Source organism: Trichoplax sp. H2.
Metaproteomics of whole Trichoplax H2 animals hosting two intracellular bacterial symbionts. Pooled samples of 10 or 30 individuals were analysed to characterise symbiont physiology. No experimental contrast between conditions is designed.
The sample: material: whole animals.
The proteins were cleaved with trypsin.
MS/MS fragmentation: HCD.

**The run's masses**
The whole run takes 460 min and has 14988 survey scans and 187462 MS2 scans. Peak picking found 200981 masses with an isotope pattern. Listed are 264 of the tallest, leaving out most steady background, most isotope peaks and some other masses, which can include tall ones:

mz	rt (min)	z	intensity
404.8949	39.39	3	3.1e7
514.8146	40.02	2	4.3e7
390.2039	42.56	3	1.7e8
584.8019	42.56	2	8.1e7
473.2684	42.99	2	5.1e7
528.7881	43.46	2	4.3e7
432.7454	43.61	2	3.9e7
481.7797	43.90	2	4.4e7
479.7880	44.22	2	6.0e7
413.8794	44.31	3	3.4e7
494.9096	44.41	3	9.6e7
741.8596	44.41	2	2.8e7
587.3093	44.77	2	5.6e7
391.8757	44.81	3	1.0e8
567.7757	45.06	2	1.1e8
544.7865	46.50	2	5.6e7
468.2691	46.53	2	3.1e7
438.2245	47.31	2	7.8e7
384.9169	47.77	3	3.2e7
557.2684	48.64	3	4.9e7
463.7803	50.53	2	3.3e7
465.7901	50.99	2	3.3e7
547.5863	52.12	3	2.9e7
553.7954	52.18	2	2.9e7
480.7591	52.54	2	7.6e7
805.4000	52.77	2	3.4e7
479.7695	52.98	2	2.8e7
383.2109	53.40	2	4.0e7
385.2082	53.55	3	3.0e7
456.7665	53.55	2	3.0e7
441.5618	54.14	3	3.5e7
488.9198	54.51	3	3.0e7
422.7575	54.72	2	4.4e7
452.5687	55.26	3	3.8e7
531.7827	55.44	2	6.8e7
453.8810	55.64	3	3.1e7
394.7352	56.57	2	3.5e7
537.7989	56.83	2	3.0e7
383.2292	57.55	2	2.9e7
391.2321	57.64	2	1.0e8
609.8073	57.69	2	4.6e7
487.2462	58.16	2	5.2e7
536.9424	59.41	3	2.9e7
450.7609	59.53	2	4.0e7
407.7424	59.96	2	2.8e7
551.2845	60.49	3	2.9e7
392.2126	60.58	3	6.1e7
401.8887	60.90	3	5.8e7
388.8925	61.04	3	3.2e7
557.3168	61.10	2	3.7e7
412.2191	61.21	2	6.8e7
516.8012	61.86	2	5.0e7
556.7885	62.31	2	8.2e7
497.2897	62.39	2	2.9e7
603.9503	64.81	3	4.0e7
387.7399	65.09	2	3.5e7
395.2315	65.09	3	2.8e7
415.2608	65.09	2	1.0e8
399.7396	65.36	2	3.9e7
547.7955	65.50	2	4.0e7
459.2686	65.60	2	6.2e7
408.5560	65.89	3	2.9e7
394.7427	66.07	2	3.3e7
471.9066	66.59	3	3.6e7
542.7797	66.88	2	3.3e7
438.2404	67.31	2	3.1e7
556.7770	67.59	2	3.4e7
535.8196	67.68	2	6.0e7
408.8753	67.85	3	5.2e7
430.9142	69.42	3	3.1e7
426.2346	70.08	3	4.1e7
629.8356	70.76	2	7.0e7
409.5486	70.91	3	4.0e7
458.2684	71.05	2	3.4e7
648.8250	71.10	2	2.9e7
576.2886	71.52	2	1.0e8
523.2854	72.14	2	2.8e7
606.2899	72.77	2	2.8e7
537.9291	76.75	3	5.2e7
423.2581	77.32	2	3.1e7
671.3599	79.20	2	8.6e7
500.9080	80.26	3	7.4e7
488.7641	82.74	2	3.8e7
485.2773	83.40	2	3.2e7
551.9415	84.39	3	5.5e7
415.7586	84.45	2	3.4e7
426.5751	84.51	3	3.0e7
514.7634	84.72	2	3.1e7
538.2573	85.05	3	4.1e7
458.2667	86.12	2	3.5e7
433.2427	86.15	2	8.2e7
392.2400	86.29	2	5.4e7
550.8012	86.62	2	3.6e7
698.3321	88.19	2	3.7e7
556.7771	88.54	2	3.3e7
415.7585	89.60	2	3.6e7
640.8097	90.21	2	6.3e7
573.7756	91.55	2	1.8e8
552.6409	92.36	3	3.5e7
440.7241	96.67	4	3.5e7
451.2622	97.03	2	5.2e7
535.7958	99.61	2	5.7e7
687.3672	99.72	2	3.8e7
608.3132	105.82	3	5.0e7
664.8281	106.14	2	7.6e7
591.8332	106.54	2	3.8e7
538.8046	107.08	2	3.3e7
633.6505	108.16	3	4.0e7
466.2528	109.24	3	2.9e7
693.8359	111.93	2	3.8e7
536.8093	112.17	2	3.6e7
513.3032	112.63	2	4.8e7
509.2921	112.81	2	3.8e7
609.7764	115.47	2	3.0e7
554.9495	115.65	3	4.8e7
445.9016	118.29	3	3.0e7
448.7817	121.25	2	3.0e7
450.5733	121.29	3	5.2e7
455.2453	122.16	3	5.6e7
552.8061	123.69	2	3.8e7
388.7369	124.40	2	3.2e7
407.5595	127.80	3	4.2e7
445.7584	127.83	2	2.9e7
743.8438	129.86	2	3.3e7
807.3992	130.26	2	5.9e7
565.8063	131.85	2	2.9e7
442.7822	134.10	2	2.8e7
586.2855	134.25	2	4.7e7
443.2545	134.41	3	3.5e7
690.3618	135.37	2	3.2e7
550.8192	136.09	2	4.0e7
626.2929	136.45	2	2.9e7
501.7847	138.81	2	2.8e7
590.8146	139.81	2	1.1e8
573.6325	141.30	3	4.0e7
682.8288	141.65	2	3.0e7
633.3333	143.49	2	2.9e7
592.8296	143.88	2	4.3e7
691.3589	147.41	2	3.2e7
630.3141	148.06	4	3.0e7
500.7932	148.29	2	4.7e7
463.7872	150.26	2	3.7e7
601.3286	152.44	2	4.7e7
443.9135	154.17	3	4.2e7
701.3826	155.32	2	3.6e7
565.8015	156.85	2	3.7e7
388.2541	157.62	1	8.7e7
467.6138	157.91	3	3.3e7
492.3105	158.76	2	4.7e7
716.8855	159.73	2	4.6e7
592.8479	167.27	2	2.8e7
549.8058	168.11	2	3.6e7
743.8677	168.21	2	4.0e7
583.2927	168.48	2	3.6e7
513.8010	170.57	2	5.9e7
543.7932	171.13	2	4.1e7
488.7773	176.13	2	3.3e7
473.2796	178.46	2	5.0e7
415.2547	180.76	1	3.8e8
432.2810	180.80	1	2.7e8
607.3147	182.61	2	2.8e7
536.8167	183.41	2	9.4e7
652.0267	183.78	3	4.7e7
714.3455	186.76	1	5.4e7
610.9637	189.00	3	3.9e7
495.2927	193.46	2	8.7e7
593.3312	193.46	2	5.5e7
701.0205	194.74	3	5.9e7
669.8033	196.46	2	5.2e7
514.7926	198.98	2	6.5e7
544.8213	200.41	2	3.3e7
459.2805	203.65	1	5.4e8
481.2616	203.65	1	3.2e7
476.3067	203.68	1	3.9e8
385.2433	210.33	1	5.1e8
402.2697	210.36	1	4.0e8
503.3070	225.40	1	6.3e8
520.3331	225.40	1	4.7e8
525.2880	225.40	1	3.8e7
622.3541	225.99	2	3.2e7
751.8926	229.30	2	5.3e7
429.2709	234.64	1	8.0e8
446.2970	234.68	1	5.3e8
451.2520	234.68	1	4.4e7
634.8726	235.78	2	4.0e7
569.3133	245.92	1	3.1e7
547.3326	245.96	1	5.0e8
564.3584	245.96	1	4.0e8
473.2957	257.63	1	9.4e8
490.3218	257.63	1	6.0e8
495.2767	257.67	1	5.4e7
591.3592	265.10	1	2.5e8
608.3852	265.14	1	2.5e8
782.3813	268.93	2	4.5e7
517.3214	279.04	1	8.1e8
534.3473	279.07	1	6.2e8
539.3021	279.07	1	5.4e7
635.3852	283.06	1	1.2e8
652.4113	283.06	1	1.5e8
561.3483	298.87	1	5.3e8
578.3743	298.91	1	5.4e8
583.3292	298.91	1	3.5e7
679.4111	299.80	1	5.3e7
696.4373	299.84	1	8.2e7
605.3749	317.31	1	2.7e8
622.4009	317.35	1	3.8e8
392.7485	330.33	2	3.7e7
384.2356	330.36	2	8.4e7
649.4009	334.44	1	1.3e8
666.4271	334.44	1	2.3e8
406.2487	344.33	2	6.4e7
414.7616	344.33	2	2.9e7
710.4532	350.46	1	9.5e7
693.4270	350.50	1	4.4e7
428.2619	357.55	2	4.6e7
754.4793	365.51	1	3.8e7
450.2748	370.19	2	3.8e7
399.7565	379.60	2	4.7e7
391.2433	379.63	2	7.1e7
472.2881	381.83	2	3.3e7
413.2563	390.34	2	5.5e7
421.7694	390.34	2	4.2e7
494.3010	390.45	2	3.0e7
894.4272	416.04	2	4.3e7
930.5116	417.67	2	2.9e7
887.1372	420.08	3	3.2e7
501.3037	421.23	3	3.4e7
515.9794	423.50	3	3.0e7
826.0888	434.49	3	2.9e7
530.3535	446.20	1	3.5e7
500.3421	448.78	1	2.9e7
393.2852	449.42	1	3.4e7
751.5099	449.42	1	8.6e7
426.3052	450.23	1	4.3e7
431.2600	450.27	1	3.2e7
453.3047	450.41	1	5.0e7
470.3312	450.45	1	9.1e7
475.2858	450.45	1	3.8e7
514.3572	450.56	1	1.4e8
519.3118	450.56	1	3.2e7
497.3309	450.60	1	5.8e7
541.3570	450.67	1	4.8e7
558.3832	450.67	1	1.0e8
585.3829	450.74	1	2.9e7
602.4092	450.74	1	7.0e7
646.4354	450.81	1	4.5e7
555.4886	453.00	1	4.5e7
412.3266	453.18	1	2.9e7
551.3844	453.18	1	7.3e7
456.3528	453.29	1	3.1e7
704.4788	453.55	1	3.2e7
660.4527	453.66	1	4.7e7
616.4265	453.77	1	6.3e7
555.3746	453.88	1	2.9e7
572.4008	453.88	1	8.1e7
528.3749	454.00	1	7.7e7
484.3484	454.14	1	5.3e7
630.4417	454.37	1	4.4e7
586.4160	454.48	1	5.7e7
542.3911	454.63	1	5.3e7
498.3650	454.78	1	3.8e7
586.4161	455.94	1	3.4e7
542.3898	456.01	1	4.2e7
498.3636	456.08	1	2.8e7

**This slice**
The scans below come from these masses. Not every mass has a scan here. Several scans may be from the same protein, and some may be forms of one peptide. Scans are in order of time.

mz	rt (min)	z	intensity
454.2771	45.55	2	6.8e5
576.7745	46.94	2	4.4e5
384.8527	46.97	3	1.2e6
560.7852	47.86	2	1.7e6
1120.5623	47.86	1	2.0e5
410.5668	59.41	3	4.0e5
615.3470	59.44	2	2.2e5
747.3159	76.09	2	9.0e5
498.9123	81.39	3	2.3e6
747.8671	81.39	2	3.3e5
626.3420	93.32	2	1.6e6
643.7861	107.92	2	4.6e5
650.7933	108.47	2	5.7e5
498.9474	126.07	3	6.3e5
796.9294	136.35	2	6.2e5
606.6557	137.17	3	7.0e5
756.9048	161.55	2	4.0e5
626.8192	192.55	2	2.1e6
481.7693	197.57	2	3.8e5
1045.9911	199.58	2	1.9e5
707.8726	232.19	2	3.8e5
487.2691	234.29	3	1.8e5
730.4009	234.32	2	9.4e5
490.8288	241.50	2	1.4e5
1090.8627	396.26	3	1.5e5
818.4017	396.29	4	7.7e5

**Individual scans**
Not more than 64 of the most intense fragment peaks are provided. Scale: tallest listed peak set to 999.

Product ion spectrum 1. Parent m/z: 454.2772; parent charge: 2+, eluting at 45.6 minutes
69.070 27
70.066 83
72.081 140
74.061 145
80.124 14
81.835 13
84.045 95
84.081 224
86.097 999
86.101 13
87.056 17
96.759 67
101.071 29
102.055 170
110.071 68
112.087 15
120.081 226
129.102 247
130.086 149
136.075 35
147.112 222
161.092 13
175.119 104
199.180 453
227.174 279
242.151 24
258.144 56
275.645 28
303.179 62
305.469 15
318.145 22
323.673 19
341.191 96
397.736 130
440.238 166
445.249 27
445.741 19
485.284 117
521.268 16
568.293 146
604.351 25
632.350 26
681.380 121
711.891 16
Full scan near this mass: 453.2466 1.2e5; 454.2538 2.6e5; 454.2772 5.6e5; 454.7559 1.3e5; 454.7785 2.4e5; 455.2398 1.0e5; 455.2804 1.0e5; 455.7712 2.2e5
Call: ILIQHQR - very high
Source protein: C2H2-type domain-containing protein (TRIADDRAFT_52848, B3RMI1, Trichoplax adhaerens)
Interpreted peaks:
m/z 86.097: immonium L/I
m/z 199.180: a2
m/z 227.174: b2
m/z 440.238: y3
m/z 568.293: y4
m/z 397.736: y6++
m/z 681.380: y5
m/z 175.119: y1
m/z 341.191: y5++
m/z 84.045: immonium Q-NH3
m/z 110.071: immonium H
m/z 303.179: y2
m/z 101.071: immonium Q
m/z 242.151: internal-IQ
m/z 112.087: immonium R-NH3

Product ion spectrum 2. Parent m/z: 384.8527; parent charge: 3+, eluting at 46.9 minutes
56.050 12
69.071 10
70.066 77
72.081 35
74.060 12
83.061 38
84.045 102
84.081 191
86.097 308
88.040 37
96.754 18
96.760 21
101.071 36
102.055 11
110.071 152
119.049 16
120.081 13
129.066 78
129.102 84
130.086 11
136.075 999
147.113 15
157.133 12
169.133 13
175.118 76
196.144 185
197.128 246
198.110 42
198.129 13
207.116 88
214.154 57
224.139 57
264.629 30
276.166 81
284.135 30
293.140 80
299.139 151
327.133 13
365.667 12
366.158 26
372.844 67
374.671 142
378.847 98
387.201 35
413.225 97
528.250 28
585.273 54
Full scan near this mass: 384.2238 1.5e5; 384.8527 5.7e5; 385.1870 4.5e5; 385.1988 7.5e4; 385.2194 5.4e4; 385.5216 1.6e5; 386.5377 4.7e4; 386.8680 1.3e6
Call: QIYYGDHTR - very high
Source protein: Gamma-butyrobetaine dioxygenase (TRIADDRAFT_26039, B3RWF9, Trichoplax adhaerens)
Interpreted peaks:
m/z 136.075: immonium Y
m/z 86.097: immonium L/I
m/z 110.071: immonium H
m/z 299.139: internal-YY-CO
m/z 374.671: y6++
m/z 84.045: immonium Q-NH3
m/z 378.847: prec-H2O+++
m/z 413.225: y3
m/z 207.116: y3++
m/z 276.166: y2
m/z 293.140: y5++
m/z 175.118: y1
m/z 224.139: b2-H2O
m/z 214.154: a2
m/z 585.273: y5
m/z 198.110: y3-H2O++
m/z 88.040: immonium D
m/z 101.071: a1
m/z 387.201: b3-H2O
m/z 264.629: y4++
m/z 284.135: y5-H2O++
m/z 528.250: y4
m/z 366.158: y6-NH3++
m/z 327.133: internal-YY
m/z 74.060: immonium T
m/z 365.667: y6-H2O++

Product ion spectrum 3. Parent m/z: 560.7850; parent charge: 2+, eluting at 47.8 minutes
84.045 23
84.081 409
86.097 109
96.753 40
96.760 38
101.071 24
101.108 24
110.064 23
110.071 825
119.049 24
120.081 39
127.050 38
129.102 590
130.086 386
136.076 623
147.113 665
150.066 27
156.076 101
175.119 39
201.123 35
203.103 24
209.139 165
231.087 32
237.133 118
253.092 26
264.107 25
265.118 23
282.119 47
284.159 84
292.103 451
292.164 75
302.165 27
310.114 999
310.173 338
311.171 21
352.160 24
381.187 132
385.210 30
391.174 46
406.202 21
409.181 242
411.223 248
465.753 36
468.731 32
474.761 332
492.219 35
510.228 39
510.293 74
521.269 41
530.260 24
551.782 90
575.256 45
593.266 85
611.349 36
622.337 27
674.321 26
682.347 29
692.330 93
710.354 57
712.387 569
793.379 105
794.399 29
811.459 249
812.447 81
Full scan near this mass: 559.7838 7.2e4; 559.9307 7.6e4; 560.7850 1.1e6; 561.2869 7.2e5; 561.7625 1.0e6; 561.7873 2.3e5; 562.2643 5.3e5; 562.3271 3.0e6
Call: GDHVTTVTYK - very high
Source protein: Gamma-butyrobetaine dioxygenase (TRIADDRAFT_26039, B3RWF9, Trichoplax adhaerens)
Interpreted peaks:
m/z 310.114: b3
m/z 110.071: immonium H
m/z 147.113: y1
m/z 136.076: immonium Y
m/z 129.102: y1-H2O
m/z 712.387: y6
m/z 292.103: b3-H2O
m/z 84.081: immonium K-NH3
m/z 130.086: y1-NH3
m/z 310.173: y2
m/z 474.761: y8++
m/z 811.459: y7
m/z 411.223: y3
m/z 409.181: b4
m/z 209.139: internal-HV-CO
m/z 381.187: a4
m/z 237.133: internal-HV
m/z 793.379: b8-H2O
m/z 692.330: b7-H2O
m/z 551.782: prec-H2O++
m/z 593.266: b6-H2O
m/z 292.164: y2-H2O
m/z 510.293: y4
m/z 710.354: b7
m/z 282.119: a3
m/z 391.174: b4-H2O
m/z 510.228: b5
m/z 465.753: y8-H2O++
m/z 611.349: y5
m/z 492.219: b5-H2O
m/z 201.123: internal-VT
m/z 682.347: a7
m/z 253.092: internal-DH
m/z 203.103: internal-TT
m/z 101.108: immonium K
m/z 352.160: internal-DHV
m/z 265.118: internal-TY
m/z 406.202: b8++

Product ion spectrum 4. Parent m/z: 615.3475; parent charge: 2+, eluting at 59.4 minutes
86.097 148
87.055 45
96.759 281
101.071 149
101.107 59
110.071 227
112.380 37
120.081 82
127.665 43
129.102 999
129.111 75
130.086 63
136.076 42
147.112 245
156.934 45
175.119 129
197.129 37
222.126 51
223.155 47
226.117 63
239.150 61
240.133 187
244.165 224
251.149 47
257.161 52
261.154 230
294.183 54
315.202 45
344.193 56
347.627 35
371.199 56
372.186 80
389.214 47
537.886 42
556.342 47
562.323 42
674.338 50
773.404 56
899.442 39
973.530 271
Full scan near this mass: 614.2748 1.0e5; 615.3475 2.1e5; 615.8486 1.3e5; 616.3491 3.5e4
Call: KQSLVDAVQNK - very high
Source protein: S1 motif domain-containing protein (TRIADDRAFT_61471, B3SB29, Trichoplax adhaerens)
Interpreted peaks:
m/z 129.102: y1-H2O
m/z 973.530: y9
m/z 147.112: y1
m/z 261.154: y2
m/z 240.133: b2-NH3
m/z 101.071: immonium Q
m/z 86.097: immonium L/I
m/z 372.186: y3-NH3
m/z 130.086: y1-NH3
m/z 239.150: b2-H2O
m/z 101.107: a1
m/z 773.404: y7
m/z 344.193: b3
m/z 257.161: b2
m/z 674.338: y6
m/z 556.342: b5
m/z 389.214: y3
m/z 87.055: immonium N

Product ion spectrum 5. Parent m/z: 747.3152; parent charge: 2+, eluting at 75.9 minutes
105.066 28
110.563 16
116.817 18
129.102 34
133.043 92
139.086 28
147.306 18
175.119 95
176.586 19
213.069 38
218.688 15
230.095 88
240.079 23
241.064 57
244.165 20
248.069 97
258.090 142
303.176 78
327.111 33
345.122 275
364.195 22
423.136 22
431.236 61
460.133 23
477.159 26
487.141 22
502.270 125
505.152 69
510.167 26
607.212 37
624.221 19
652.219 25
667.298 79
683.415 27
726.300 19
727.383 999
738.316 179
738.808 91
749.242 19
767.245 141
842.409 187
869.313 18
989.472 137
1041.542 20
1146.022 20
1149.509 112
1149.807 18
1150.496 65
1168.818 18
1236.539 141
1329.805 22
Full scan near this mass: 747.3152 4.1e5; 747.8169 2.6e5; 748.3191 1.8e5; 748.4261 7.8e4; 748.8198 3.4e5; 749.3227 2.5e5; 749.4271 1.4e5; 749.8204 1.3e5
Call: C(+57.02)PSC(+57.02)FDPQAQQR - very high
Source protein: Gamma-butyrobetaine dioxygenase (TRIADDRAFT_26039, B3RWF9, Trichoplax adhaerens)
Interpreted peaks:
m/z 727.383: y6
m/z 345.122: b3
m/z 842.409: y7
m/z 738.316: prec-H2O++
m/z 258.090: b2
m/z 767.245: b6
m/z 1236.539: y10
m/z 989.472: y8
m/z 502.270: y4
m/z 1149.509: y9
m/z 248.069: internal-SC(+57.02)
m/z 175.119: y1
m/z 133.043: a1
m/z 738.808: prec-NH3++
m/z 230.095: a2
m/z 667.298: y11++
m/z 303.176: y2
m/z 505.152: b4
m/z 431.236: y3
m/z 607.212: internal-PSC(+57.02)FD
m/z 327.111: b3-H2O
m/z 477.159: a4
m/z 510.167: internal-SC(+57.02)FD
m/z 652.219: b5
m/z 240.079: b2-H2O
m/z 487.141: b4-H2O
m/z 364.195: y6++
m/z 624.221: a5
m/z 749.242: b6-H2O

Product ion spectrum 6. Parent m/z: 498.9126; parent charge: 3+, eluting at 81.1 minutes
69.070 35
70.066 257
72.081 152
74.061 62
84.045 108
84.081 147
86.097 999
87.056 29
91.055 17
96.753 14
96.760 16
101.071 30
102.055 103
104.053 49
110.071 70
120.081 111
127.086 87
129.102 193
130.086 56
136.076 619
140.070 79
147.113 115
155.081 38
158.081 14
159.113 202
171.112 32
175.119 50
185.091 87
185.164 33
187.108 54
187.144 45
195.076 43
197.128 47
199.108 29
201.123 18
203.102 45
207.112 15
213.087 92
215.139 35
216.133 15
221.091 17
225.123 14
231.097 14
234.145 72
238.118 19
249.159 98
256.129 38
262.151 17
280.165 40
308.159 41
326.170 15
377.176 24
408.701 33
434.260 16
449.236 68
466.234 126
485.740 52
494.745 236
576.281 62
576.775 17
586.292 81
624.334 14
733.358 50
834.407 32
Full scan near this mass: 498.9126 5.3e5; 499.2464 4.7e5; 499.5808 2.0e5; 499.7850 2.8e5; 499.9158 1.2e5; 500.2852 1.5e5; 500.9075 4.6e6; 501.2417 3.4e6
Call: ETIYGPTFHSQSK - very high
Source protein: Gamma-butyrobetaine dioxygenase (TRIADDRAFT_26039, B3RWF9, Trichoplax adhaerens)
Interpreted peaks:
m/z 86.097: immonium L/I
m/z 136.076: immonium Y
m/z 70.066: immonium P
m/z 494.745: y9++
m/z 129.102: y1-H2O
m/z 84.081: immonium K-NH3
m/z 466.234: y8++
m/z 147.113: y1
m/z 120.081: immonium F
m/z 84.045: immonium E-H2O
m/z 102.055: a1
m/z 213.087: b2-H2O
m/z 127.086: internal-GP-CO
m/z 586.292: y5
m/z 234.145: y2
m/z 110.071: immonium H
m/z 449.236: y4
m/z 74.061: y1++
m/z 576.281: y10++
m/z 130.086: y1-NH3
m/z 485.740: y9-H2O++
m/z 733.358: y6
m/z 197.128: internal-TI-H2O
m/z 187.144: internal-TI-CO
m/z 203.102: a2
m/z 256.129: internal-GPT
m/z 155.081: internal-GP
m/z 215.139: internal-TI
m/z 408.701: y7-H2O++
m/z 171.112: internal-PT-CO
m/z 834.407: y7
m/z 101.071: immonium Q
m/z 199.108: internal-PT
m/z 238.118: internal-GPT-H2O
m/z 221.091: internal-YG
m/z 326.170: b3-H2O
m/z 216.133: y2-H2O
m/z 225.123: y4++
m/z 231.097: b2

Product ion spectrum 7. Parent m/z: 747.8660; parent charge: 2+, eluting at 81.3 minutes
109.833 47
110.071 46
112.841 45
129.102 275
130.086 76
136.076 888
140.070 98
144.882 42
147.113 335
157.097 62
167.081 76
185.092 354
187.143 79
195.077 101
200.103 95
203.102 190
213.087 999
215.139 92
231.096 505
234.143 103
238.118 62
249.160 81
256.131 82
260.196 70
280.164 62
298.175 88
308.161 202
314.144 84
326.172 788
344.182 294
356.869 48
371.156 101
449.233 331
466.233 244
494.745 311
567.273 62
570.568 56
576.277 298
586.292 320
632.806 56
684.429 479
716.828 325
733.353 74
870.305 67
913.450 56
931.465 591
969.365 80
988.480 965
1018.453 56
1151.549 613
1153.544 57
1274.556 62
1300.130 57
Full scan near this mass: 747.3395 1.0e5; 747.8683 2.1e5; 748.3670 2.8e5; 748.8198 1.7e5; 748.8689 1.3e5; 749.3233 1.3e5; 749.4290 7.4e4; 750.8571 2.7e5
Same neutral mass as scan 6, at another charge and at about the same time. Shared peaks include that scan's y1, y2, y4, y5, y6, y8++, y9++ and y10++.
Call: ETIYGPTFHSQSK - very high
Source protein: Gamma-butyrobetaine dioxygenase (TRIADDRAFT_26039, B3RWF9, Trichoplax adhaerens)
Interpreted peaks:
m/z 213.087: b2-H2O
m/z 988.480: y9
m/z 136.076: immonium Y
m/z 326.172: b3-H2O
m/z 1151.549: y10
m/z 931.465: y8
m/z 231.096: b2
m/z 147.113: y1
m/z 449.233: y4
m/z 586.292: y5
m/z 494.745: y9++
m/z 576.277: y10++
m/z 344.182: b3
m/z 129.102: y1-H2O
m/z 466.233: y8++
m/z 203.102: a2
m/z 234.143: y2
m/z 215.139: internal-TI
m/z 256.131: internal-GPT
m/z 187.143: internal-TI-CO
m/z 130.086: y1-NH3
m/z 733.353: y6
m/z 238.118: internal-GPT-H2O
m/z 567.273: b10++
m/z 913.450: y8-H2O
m/z 110.071: immonium H

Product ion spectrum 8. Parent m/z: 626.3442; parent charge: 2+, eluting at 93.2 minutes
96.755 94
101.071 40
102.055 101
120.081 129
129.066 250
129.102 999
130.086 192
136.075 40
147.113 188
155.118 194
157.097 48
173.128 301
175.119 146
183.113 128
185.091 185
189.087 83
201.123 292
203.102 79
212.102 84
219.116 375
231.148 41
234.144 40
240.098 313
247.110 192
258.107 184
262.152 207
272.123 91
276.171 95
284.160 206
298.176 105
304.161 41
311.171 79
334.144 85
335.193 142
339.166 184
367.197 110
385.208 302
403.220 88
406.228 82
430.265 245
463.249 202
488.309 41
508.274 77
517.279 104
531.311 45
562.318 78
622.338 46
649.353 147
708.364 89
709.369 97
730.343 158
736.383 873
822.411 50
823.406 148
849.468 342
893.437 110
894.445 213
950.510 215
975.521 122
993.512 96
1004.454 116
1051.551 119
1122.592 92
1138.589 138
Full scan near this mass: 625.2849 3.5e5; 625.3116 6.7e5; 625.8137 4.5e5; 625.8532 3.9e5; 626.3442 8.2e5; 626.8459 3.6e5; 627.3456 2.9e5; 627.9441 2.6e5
Call: ISTTISSVGATSK - very high
Source protein: C2H2-type domain-containing protein (TRIADDRAFT_52848, B3RMI1, Trichoplax adhaerens)
Interpreted peaks:
m/z 129.102: y1-H2O
m/z 736.383: y8
m/z 849.468: y9
m/z 385.208: b4-H2O
m/z 173.128: a2
m/z 201.123: b2
m/z 950.510: y10
m/z 284.160: b3-H2O
m/z 463.249: y5
m/z 130.086: y1-NH3
m/z 147.113: y1
m/z 649.353: y7
m/z 335.193: y3
m/z 1138.589: y12
m/z 183.113: b2-H2O
m/z 1051.551: y11
m/z 517.279: y11-H2O++
m/z 403.220: b4
m/z 406.228: y4
m/z 562.318: y6
m/z 234.144: y2

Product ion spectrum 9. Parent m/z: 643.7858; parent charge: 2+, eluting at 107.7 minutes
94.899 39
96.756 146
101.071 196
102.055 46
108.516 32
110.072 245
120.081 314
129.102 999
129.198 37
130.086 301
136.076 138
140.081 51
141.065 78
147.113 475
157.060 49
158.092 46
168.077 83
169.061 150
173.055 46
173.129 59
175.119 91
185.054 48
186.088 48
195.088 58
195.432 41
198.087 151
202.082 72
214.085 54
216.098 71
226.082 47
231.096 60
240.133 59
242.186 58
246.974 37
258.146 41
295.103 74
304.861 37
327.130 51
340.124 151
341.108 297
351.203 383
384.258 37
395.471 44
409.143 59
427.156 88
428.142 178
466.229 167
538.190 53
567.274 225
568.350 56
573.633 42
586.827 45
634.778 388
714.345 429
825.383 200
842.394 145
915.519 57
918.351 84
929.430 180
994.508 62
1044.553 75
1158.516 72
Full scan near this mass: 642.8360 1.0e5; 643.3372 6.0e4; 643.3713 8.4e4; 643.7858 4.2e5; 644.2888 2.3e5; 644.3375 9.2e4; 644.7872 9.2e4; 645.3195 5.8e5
Call: QGGDSQFTDGFK - very high
Source protein: a variant or close relative of Gamma-butyrobetaine dioxygenase (TRIADDRAFT_26039, B3RWF9, Trichoplax adhaerens)
Interpreted peaks:
m/z 129.102: y1-H2O
m/z 147.113: y1
m/z 714.345: y6
m/z 634.778: prec-H2O++
m/z 351.203: y3
m/z 120.081: immonium F
m/z 130.086: y1-NH3
m/z 341.108: b4-NH3
m/z 567.274: y5
m/z 825.383: y7-NH3
m/z 101.071: a1
m/z 929.430: y8
m/z 428.142: b5-NH3
m/z 466.229: y4
m/z 198.087: internal-SQ-H2O
m/z 340.124: b4-H2O
m/z 169.061: b2-NH3
m/z 842.394: y7
m/z 427.156: b5-H2O
m/z 918.351: b9-H2O
m/z 168.077: b2-H2O
m/z 1158.516: y11
m/z 216.098: internal-SQ
m/z 186.088: b2
m/z 226.082: b3-NH3
m/z 173.055: internal-GD
m/z 158.092: a2

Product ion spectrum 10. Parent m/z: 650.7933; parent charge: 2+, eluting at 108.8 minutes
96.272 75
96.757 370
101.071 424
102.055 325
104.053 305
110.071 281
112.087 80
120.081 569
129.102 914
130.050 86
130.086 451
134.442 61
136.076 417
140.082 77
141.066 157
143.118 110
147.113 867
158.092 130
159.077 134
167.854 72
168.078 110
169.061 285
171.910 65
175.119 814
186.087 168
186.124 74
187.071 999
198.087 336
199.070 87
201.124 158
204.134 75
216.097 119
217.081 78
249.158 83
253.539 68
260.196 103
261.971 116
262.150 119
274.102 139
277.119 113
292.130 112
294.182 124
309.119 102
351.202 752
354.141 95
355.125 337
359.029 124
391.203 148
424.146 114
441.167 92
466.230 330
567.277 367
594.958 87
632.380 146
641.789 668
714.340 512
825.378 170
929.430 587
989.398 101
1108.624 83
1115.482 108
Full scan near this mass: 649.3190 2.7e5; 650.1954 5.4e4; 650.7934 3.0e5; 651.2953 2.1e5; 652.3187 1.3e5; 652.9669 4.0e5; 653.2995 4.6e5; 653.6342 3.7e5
Call: QGGESQFTDGFK - very high
Source protein: Gamma-butyrobetaine dioxygenase (TRIADDRAFT_26039, B3RWF9, Trichoplax adhaerens)
Interpreted peaks:
m/z 187.071: internal-GE
m/z 129.102: y1-H2O
m/z 147.113: y1
m/z 351.202: y3
m/z 641.789: prec-H2O++
m/z 929.430: y8
m/z 120.081: immonium F
m/z 714.340: y6
m/z 130.086: y1-NH3
m/z 101.071: a1
m/z 567.277: y5
m/z 355.125: b4-NH3
m/z 198.087: internal-SQ-H2O
m/z 466.230: y4
m/z 102.055: immonium E
m/z 169.061: b2-NH3
m/z 825.378: y7-NH3
m/z 186.087: b2
m/z 274.102: internal-GES
m/z 159.077: internal-GE-CO
m/z 158.092: a2
m/z 294.182: y2
m/z 216.097: internal-SQ
m/z 168.078: b2-H2O
m/z 989.398: b10-H2O
m/z 354.141: b4-H2O
m/z 199.070: internal-ES-H2O
m/z 217.081: internal-ES

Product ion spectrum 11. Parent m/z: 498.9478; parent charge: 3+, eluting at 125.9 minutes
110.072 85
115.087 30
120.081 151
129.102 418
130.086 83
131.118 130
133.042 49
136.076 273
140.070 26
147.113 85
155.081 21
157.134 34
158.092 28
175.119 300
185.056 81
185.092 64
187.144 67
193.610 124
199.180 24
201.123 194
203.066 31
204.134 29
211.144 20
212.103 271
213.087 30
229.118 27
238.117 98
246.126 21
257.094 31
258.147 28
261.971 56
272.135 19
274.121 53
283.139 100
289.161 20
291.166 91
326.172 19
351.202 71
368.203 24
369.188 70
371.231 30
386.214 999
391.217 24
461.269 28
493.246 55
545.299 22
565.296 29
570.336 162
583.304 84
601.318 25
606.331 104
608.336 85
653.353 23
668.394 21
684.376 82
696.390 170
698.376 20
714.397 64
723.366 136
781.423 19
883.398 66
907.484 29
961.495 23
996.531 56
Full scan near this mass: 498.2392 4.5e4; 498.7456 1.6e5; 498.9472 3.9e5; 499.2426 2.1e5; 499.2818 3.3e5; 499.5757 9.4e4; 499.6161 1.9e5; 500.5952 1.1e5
Call: ETIKEIPNALPNR - very high
Source protein: C2H2-type domain-containing protein (TRIADDRAFT_52848, B3RMI1, Trichoplax adhaerens)
Interpreted peaks:
m/z 386.214: y3
m/z 175.119: y1
m/z 212.103: internal-PN
m/z 696.390: b6-H2O
m/z 570.336: y5
m/z 193.610: y3++
m/z 283.139: internal-PNA
m/z 583.304: b5-H2O
m/z 684.376: y6
m/z 369.188: y3-NH3
m/z 714.397: b6
m/z 996.531: b9
m/z 213.087: b2-H2O
m/z 907.484: b8-H2O
m/z 158.092: y1-NH3
m/z 601.318: b5
m/z 368.203: y3-H2O
m/z 391.217: y7++
m/z 289.161: y2
m/z 211.144: internal-IP
m/z 272.135: y2-NH3
m/z 781.423: y7
m/z 326.172: b3-H2O
Probable second peptide in the scan: LC(+57.02)DFGISGK, 2+, precursor 498.74. Ions: y1 147.113, y2 204.134, b2 274.121, y3 291.166, y5 461.269, y6 608.336, y7 723.366, y8 883.398

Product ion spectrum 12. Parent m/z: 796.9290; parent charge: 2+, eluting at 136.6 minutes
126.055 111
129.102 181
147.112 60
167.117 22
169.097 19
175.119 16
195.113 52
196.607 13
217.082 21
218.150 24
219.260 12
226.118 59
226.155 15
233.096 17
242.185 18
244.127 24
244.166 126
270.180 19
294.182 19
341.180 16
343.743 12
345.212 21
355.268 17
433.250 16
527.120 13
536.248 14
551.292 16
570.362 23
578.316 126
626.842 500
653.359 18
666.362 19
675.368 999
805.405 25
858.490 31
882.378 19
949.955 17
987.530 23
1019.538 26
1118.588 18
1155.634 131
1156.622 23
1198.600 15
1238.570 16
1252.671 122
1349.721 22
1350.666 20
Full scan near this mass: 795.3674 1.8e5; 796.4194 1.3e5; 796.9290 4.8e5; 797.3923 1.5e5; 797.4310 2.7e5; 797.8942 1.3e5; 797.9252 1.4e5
Call: GSVPPPAETTPITTPK - very high
Source protein: C2H2-type domain-containing protein (TRIADDRAFT_52848, B3RMI1, Trichoplax adhaerens)
Interpreted peaks:
m/z 675.368: y13++
m/z 626.842: y12++
m/z 129.102: y1-H2O
m/z 1155.634: y11
m/z 244.166: y2
m/z 578.316: y11++
m/z 1252.671: y12
m/z 147.112: y1
m/z 226.118: b3-H2O
m/z 195.113: internal-PP
m/z 858.490: y8
m/z 244.127: b3
m/z 987.530: y9
m/z 167.117: internal-PP-CO
m/z 345.212: y3
m/z 294.182: internal-VPP
m/z 666.362: y13-H2O++
m/z 169.097: internal-PA
m/z 341.180: b4
m/z 226.155: y2-H2O

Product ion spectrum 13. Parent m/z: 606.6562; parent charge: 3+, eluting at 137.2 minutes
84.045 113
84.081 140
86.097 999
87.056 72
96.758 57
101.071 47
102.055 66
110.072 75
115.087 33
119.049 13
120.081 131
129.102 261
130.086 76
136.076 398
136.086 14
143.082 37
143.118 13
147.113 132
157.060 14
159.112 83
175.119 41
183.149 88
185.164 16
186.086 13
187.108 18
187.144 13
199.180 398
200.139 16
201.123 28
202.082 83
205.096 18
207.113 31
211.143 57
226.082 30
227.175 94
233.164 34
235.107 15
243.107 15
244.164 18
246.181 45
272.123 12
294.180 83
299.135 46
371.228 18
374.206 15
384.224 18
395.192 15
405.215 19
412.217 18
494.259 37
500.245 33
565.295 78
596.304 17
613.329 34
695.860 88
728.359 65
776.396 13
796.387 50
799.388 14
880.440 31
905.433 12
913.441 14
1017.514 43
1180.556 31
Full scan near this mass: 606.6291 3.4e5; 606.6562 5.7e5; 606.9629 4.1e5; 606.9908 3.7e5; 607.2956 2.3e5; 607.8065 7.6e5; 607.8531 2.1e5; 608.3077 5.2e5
Call: IISNPIYHNYANATVK - high
Source protein: a variant or close relative of Gamma-butyrobetaine dioxygenase (TRIADDRAFT_26039, B3RWF9, Trichoplax adhaerens)
Interpreted peaks:
m/z 86.097: immonium L/I
m/z 136.076: immonium Y
m/z 199.180: a2
m/z 129.102: y1-H2O
m/z 84.081: immonium K-NH3
m/z 147.113: y1
m/z 227.175: b2
m/z 695.860: y12++
m/z 183.149: internal-PI-CO
m/z 202.082: internal-SN
m/z 130.086: y1-NH3
m/z 110.072: immonium H
m/z 87.056: immonium N
m/z 211.143: internal-PI
m/z 796.387: y14++
m/z 299.135: internal-SNP
m/z 246.181: y2
m/z 1017.514: y9
m/z 500.245: y9-H2O++
m/z 880.440: y8
m/z 207.113: internal-YA-CO
m/z 1180.556: y10
m/z 201.123: y4-NH3++
m/z 412.217: internal-ISNP
m/z 235.107: internal-YA
m/z 374.206: internal-PIY
m/z 186.086: internal-AN

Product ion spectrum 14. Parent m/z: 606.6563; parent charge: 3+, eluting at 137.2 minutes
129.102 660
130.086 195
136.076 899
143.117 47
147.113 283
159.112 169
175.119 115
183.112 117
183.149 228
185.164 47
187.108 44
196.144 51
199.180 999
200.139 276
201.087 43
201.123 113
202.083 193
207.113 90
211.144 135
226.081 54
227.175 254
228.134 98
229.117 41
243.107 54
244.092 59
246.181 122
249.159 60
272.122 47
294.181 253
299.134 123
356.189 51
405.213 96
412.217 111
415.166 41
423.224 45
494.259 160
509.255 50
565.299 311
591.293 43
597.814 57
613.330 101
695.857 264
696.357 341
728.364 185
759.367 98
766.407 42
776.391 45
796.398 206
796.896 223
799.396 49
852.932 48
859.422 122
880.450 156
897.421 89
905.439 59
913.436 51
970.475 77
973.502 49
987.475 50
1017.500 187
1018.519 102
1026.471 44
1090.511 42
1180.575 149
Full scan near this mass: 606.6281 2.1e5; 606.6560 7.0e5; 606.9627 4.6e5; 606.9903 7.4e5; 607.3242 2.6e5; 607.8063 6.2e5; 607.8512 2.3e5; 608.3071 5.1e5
Same precursor as scan 13 and at about the same time. Recurring here: that scan's b2, y1, y2, y8, y9, y10, y12++ and y14++.
Call: IISNPIYHNYANATVK - very high
Source protein: a variant or close relative of Gamma-butyrobetaine dioxygenase (TRIADDRAFT_26039, B3RWF9, Trichoplax adhaerens)
Interpreted peaks:
m/z 199.180: a2
m/z 136.076: immonium Y
m/z 129.102: y1-H2O
m/z 696.357: y12++ M+1
m/z 147.113: y1
m/z 695.857: y12++
m/z 227.175: b2
m/z 183.149: internal-PI-CO
m/z 796.896: y14++ M+1
m/z 796.398: y14++
m/z 130.086: y1-NH3
m/z 202.083: internal-SN
m/z 1017.500: y9
m/z 880.450: y8
m/z 1180.575: y10
m/z 211.144: internal-PI
m/z 299.134: internal-SNP
m/z 246.181: y2
m/z 201.123: y4-NH3++
m/z 412.217: internal-ISNP
m/z 509.255: y9++
m/z 852.932: y15++
m/z 766.407: y7

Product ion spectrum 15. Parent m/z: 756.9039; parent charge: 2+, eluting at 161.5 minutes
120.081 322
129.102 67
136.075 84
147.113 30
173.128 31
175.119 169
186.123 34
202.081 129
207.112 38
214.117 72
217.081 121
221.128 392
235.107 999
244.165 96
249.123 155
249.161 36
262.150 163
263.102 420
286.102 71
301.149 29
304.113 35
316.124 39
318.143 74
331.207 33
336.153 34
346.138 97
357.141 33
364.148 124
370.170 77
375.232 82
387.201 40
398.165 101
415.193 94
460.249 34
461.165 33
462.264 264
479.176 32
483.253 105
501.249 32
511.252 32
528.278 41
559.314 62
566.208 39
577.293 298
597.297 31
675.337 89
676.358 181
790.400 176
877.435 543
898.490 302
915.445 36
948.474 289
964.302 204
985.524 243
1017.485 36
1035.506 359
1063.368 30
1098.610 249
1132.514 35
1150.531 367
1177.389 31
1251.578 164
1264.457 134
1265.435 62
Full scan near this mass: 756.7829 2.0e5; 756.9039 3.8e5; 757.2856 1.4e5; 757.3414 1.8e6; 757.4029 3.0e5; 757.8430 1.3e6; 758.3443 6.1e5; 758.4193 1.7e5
Call: GGSNVLSPLEVQNAK - very high
Source protein: S1 motif domain-containing protein (TRIADDRAFT_61471, B3SB29, Trichoplax adhaerens)
Interpreted peaks:
m/z 898.490: y8
m/z 1098.610: y10
m/z 985.524: y9
m/z 202.081: b3
m/z 398.165: b5-NH3
m/z 415.193: b5
m/z 129.102: y1-H2O
m/z 559.314: y5
m/z 528.278: b6
m/z 316.124: b4
m/z 460.249: y4
m/z 511.252: b6-NH3
m/z 597.297: b7-H2O
m/z 147.113: y1

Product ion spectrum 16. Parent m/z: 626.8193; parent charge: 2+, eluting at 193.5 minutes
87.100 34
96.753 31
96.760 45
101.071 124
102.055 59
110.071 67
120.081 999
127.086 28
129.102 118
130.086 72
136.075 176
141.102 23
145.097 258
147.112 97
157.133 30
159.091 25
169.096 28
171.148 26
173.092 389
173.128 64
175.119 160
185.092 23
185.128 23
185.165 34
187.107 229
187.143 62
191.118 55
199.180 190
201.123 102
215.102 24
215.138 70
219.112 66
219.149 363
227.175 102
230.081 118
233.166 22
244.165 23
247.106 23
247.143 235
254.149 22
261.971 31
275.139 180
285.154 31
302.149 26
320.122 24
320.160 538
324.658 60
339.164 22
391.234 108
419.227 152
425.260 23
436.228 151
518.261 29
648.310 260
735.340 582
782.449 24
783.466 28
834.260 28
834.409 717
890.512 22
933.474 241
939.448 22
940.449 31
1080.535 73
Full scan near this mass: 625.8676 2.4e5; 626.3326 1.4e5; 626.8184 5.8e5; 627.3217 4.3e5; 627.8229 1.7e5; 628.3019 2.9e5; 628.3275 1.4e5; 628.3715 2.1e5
Call: TAFVVSPDNFR - very high
Source protein: Gamma-butyrobetaine dioxygenase (TRIADDRAFT_26039, B3RWF9, Trichoplax adhaerens)
Interpreted peaks:
m/z 120.081: immonium F
m/z 834.409: y7
m/z 735.340: y6
m/z 320.160: b3
m/z 173.092: b2
m/z 219.149: internal-FV-CO
m/z 648.310: y5
m/z 145.097: a2
m/z 933.474: y8
m/z 247.143: internal-FV
m/z 187.107: internal-VS
m/z 175.119: y1
m/z 419.227: b4
m/z 436.228: y3
m/z 391.234: a4
m/z 1080.535: y9
m/z 219.112: internal-AF
m/z 324.658: y5++
m/z 191.118: internal-AF-CO
m/z 169.096: internal-VS-H2O
m/z 302.149: b3-H2O
m/z 185.092: internal-SP

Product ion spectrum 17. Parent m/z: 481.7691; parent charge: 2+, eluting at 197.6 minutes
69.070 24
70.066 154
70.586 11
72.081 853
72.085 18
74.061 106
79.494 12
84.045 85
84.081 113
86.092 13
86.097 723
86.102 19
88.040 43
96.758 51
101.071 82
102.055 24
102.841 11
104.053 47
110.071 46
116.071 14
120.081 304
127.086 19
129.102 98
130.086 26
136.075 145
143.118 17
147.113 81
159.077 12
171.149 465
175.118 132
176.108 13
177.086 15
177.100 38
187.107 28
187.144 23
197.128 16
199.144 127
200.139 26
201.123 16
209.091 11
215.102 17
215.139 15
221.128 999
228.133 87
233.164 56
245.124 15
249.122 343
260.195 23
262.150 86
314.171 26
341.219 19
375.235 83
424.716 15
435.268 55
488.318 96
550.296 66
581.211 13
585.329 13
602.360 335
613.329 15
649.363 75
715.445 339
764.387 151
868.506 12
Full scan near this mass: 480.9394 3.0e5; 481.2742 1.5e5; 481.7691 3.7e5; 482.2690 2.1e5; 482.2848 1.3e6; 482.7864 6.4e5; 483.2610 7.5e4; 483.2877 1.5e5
Call: VVDVDLFR - very high
Source protein: S1 motif domain-containing protein (TRIADDRAFT_61471, B3SB29, Trichoplax adhaerens)
Interpreted peaks:
m/z 72.081: immonium V
m/z 86.097: immonium L/I
m/z 171.149: a2
m/z 120.081: immonium F
m/z 764.387: y6
m/z 175.118: y1
m/z 199.144: b2
m/z 649.363: y5
m/z 550.296: y4
m/z 435.268: y3
m/z 88.040: immonium D
m/z 187.107: internal-VD-CO
m/z 314.171: b3
m/z 215.102: internal-VD
Probable second peptide in the scan: TFINLISR, 2+, precursor 482.28. Ions: b2 249.122, y2 262.150, y3 375.235, y4 488.318, y5 602.360, y6 715.445

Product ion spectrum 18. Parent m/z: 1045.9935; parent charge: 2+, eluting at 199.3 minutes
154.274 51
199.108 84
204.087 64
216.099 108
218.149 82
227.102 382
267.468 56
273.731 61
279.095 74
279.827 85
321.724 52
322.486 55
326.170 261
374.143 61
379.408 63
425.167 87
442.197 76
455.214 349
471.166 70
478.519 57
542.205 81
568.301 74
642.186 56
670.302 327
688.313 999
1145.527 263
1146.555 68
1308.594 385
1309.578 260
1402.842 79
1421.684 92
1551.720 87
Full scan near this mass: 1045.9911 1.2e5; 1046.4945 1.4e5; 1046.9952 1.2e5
Call: TNPEVEIYGTEGIPEEDAK - high
Source protein: C2H2-type domain-containing protein (TRIADDRAFT_52848, B3RMI1, Trichoplax adhaerens)
Interpreted peaks:
m/z 688.313: y6
m/z 1308.594: y12
m/z 227.102: internal-PE
m/z 455.214: internal-PEVE
m/z 670.302: b6
m/z 1145.527: y11
m/z 326.170: internal-PEV
m/z 216.099: b2
m/z 1421.684: y13
m/z 425.167: b4-NH3
m/z 199.108: internal-PE-CO
m/z 218.149: y2
m/z 542.205: internal-PEEDA
m/z 442.197: b4

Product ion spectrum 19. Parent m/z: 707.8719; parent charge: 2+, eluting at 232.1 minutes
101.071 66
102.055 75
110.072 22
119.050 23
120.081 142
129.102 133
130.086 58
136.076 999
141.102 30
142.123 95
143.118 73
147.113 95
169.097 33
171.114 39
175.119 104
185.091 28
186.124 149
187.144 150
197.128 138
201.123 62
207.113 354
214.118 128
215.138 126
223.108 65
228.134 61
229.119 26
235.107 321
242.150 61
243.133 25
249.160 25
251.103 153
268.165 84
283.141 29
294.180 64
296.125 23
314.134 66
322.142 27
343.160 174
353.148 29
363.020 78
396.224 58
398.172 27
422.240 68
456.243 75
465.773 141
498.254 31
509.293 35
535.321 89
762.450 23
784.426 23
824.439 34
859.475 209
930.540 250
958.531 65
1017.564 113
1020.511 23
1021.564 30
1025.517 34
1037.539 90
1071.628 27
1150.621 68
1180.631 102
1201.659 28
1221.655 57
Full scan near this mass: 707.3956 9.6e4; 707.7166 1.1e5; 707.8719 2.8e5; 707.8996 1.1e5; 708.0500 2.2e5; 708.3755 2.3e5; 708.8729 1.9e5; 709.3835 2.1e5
Call: YAYSPANIIQFK - very high
Source protein: Gamma-butyrobetaine dioxygenase (TRIADDRAFT_26039, B3RWF9, Trichoplax adhaerens)
Interpreted peaks:
m/z 136.076: immonium Y
m/z 207.113: a2
m/z 235.107: b2
m/z 930.540: y8
m/z 251.103: internal-YS
m/z 120.081: immonium F
m/z 465.773: y8++
m/z 129.102: y1-H2O
m/z 1017.564: y9
m/z 1180.631: y10
m/z 147.113: y1
m/z 535.321: y4
m/z 422.240: y3
m/z 101.071: immonium Q
m/z 223.108: internal-YS-CO
m/z 294.180: y2
m/z 242.150: internal-IQ
m/z 228.134: internal-NI
m/z 130.086: y1-NH3
m/z 396.224: internal-PANI
m/z 509.293: y9++
m/z 169.097: internal-PA
m/z 141.102: internal-PA-CO
m/z 283.141: internal-PAN
m/z 185.091: internal-SP
m/z 322.142: internal-AYS
m/z 398.172: b3
m/z 762.450: y6

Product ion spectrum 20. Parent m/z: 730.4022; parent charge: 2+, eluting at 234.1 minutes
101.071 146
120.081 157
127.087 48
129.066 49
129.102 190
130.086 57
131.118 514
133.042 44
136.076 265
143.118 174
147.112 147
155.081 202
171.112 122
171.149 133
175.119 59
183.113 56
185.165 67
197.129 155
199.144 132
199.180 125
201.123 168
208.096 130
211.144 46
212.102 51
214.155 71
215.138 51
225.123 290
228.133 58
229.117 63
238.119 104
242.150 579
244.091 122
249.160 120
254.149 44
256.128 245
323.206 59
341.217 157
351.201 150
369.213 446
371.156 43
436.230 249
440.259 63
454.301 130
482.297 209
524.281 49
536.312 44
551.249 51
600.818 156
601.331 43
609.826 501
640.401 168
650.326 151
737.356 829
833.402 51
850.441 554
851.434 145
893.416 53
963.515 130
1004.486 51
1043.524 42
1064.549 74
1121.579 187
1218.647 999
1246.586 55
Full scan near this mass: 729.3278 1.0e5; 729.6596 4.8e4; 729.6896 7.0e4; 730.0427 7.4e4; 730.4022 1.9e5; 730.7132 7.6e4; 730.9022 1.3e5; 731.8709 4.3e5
Call: LQPGTLISVDNFR - very high
Source protein: Gamma-butyrobetaine dioxygenase (TRIADDRAFT_26039, B3RWF9, Trichoplax adhaerens)
Interpreted peaks:
m/z 1218.647: y11
m/z 737.356: y6
m/z 242.150: b2
m/z 850.441: y7
m/z 609.826: y11++
m/z 369.213: internal-PGTL
m/z 225.123: b2-NH3
m/z 436.230: y3
m/z 256.128: internal-PGT
m/z 482.297: internal-PGTLI
m/z 155.081: internal-PG
m/z 201.123: internal-IS
m/z 120.081: immonium F
m/z 600.818: y11-H2O++
m/z 197.129: internal-TL-H2O
m/z 650.326: y5
m/z 101.071: immonium Q
m/z 238.119: internal-PGT-H2O
m/z 214.155: a2
m/z 175.119: y1
m/z 183.113: internal-IS-H2O
m/z 215.138: internal-TL
m/z 524.281: y9-NH3++
m/z 127.087: internal-PG-CO

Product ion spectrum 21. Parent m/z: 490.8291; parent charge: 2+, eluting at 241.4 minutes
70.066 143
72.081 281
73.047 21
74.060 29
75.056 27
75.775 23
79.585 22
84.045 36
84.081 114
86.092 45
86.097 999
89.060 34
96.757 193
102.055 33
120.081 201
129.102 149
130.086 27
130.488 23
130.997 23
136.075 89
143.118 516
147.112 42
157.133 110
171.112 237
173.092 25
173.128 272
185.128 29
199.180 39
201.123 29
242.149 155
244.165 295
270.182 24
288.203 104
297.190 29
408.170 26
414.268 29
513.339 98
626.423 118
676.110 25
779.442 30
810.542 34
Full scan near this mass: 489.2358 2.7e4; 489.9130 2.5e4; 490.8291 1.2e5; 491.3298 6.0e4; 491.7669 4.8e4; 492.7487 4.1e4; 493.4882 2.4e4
Call: GIALIVGLPK - very high
Source protein: Gamma-butyrobetaine dioxygenase (TRIADDRAFT_26039, B3RWF9, Trichoplax adhaerens)
Interpreted peaks:
m/z 86.097: immonium L/I
m/z 143.118: a2
m/z 244.165: y2
m/z 72.081: immonium V
m/z 171.112: b2
m/z 242.149: b3
m/z 129.102: y1-H2O
m/z 70.066: immonium P
m/z 626.423: y6
m/z 84.081: immonium K-NH3
m/z 157.133: internal-IA-CO
m/z 513.339: y5
m/z 147.112: y1
m/z 810.542: y8
m/z 414.268: y4
m/z 185.128: internal-IA
m/z 130.086: y1-NH3
m/z 270.182: internal-IVG

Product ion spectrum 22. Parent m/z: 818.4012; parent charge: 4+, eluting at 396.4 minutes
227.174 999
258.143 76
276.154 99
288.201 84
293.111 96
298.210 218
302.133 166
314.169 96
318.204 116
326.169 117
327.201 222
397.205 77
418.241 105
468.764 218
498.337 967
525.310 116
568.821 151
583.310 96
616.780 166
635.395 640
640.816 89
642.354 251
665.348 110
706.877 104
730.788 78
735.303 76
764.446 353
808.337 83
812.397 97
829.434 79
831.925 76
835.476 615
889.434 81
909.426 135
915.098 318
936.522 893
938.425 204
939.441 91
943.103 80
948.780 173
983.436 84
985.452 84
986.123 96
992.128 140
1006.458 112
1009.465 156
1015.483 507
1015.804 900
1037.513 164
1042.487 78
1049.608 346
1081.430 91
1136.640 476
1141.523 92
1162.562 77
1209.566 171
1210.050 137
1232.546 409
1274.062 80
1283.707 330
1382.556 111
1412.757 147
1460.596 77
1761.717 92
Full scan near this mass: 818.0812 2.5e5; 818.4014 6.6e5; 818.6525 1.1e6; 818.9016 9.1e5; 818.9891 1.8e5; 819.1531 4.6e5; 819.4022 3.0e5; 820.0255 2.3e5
Call: ILAETPVEHEDTGTDSYEFSLTAEHPIIR - very high
Source protein: Gamma-butyrobetaine dioxygenase (TRIADDRAFT_26039, B3RWF9, Trichoplax adhaerens)
Interpreted peaks:
m/z 227.174: b2
m/z 498.337: y4
m/z 936.522: y8
m/z 635.395: y5
m/z 835.476: y7
m/z 1015.483: y27+++
m/z 1136.640: y10
m/z 764.446: y6
m/z 1049.608: y9
m/z 1283.707: y11
m/z 915.098: y24+++
m/z 642.354: y11++
m/z 298.210: b3
m/z 468.764: y8++
m/z 948.780: y25+++
m/z 1209.566: y21++
m/z 302.133: internal-AET
m/z 568.821: y10++
m/z 1412.757: y12
m/z 326.169: internal-PVE
m/z 318.204: y5++
m/z 525.310: y9++
m/z 418.241: y7++
m/z 706.877: y12++
m/z 293.111: internal-YE
m/z 314.169: internal-LAE
m/z 288.201: y2
m/z 889.434: y15++
m/z 831.925: y14++

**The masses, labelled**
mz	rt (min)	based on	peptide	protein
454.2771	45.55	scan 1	ILIQHQR	C2H2-type domain-containing protein (B3RMI1)
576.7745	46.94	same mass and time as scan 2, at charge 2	QIYYGDHTR	Gamma-butyrobetaine dioxygenase (B3RWF9)
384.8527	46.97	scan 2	QIYYGDHTR	Gamma-butyrobetaine dioxygenase (B3RWF9)
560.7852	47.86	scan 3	GDHVTTVTYK	Gamma-butyrobetaine dioxygenase (B3RWF9)
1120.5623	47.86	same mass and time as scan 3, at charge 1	GDHVTTVTYK	Gamma-butyrobetaine dioxygenase (B3RWF9)
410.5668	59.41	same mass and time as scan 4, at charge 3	KQSLVDAVQNK	S1 motif domain-containing protein (B3SB29)
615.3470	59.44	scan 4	KQSLVDAVQNK	S1 motif domain-containing protein (B3SB29)
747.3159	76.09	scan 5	C(+57.02)PSC(+57.02)FDPQAQQR	Gamma-butyrobetaine dioxygenase (B3RWF9)
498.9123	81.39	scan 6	ETIYGPTFHSQSK	Gamma-butyrobetaine dioxygenase (B3RWF9)
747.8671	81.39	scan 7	ETIYGPTFHSQSK	Gamma-butyrobetaine dioxygenase (B3RWF9)
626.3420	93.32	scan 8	ISTTISSVGATSK	C2H2-type domain-containing protein (B3RMI1)
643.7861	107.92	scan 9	QGGDSQFTDGFK	a variant or close relative of Gamma-butyrobetaine dioxygenase (B3RWF9)
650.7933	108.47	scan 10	QGGESQFTDGFK	Gamma-butyrobetaine dioxygenase (B3RWF9)
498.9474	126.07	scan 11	ETIKEIPNALPNR	C2H2-type domain-containing protein (B3RMI1)
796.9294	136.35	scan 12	GSVPPPAETTPITTPK	C2H2-type domain-containing protein (B3RMI1)
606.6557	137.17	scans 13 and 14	IISNPIYHNYANATVK	a variant or close relative of Gamma-butyrobetaine dioxygenase (B3RWF9)
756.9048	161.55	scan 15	GGSNVLSPLEVQNAK	S1 motif domain-containing protein (B3SB29)
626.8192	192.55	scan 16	TAFVVSPDNFR	Gamma-butyrobetaine dioxygenase (B3RWF9)
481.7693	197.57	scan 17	VVDVDLFR	S1 motif domain-containing protein (B3SB29)
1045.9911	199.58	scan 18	TNPEVEIYGTEGIPEEDAK	C2H2-type domain-containing protein (B3RMI1)
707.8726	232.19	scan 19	YAYSPANIIQFK	Gamma-butyrobetaine dioxygenase (B3RWF9)
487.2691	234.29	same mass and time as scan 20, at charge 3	LQPGTLISVDNFR	Gamma-butyrobetaine dioxygenase (B3RWF9)
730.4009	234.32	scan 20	LQPGTLISVDNFR	Gamma-butyrobetaine dioxygenase (B3RWF9)
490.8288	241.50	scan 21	GIALIVGLPK	Gamma-butyrobetaine dioxygenase (B3RWF9)
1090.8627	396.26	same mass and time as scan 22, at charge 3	ILAETPVEHEDTGTDSYEFSLTAEHPIIR	Gamma-butyrobetaine dioxygenase (B3RWF9)
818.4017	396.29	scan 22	ILAETPVEHEDTGTDSYEFSLTAEHPIIR	Gamma-butyrobetaine dioxygenase (B3RWF9)

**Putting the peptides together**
- Scans 1, 8, 11, 12 and 18: 5 peptides of C2H2-type domain-containing protein (TRIADDRAFT_52848, B3RMI1, Trichoplax adhaerens). These scans cover residues 20-26, 55-86 and 254-282 of its 346 residues.
- Scans 2, 3, 5, 6, 7, 9, 10, 13, 14, 16, 19, 20, 21 and 22: 12 peptides of Gamma-butyrobetaine dioxygenase (TRIADDRAFT_26039, B3RWF9, Trichoplax adhaerens) or of its close relatives.
- Scans 4, 15 and 17: 3 peptides of S1 motif domain-containing protein (TRIADDRAFT_61471, B3SB29, Trichoplax adhaerens). These scans cover residues 9-23, 625-632 and 703-713 of its 927 residues.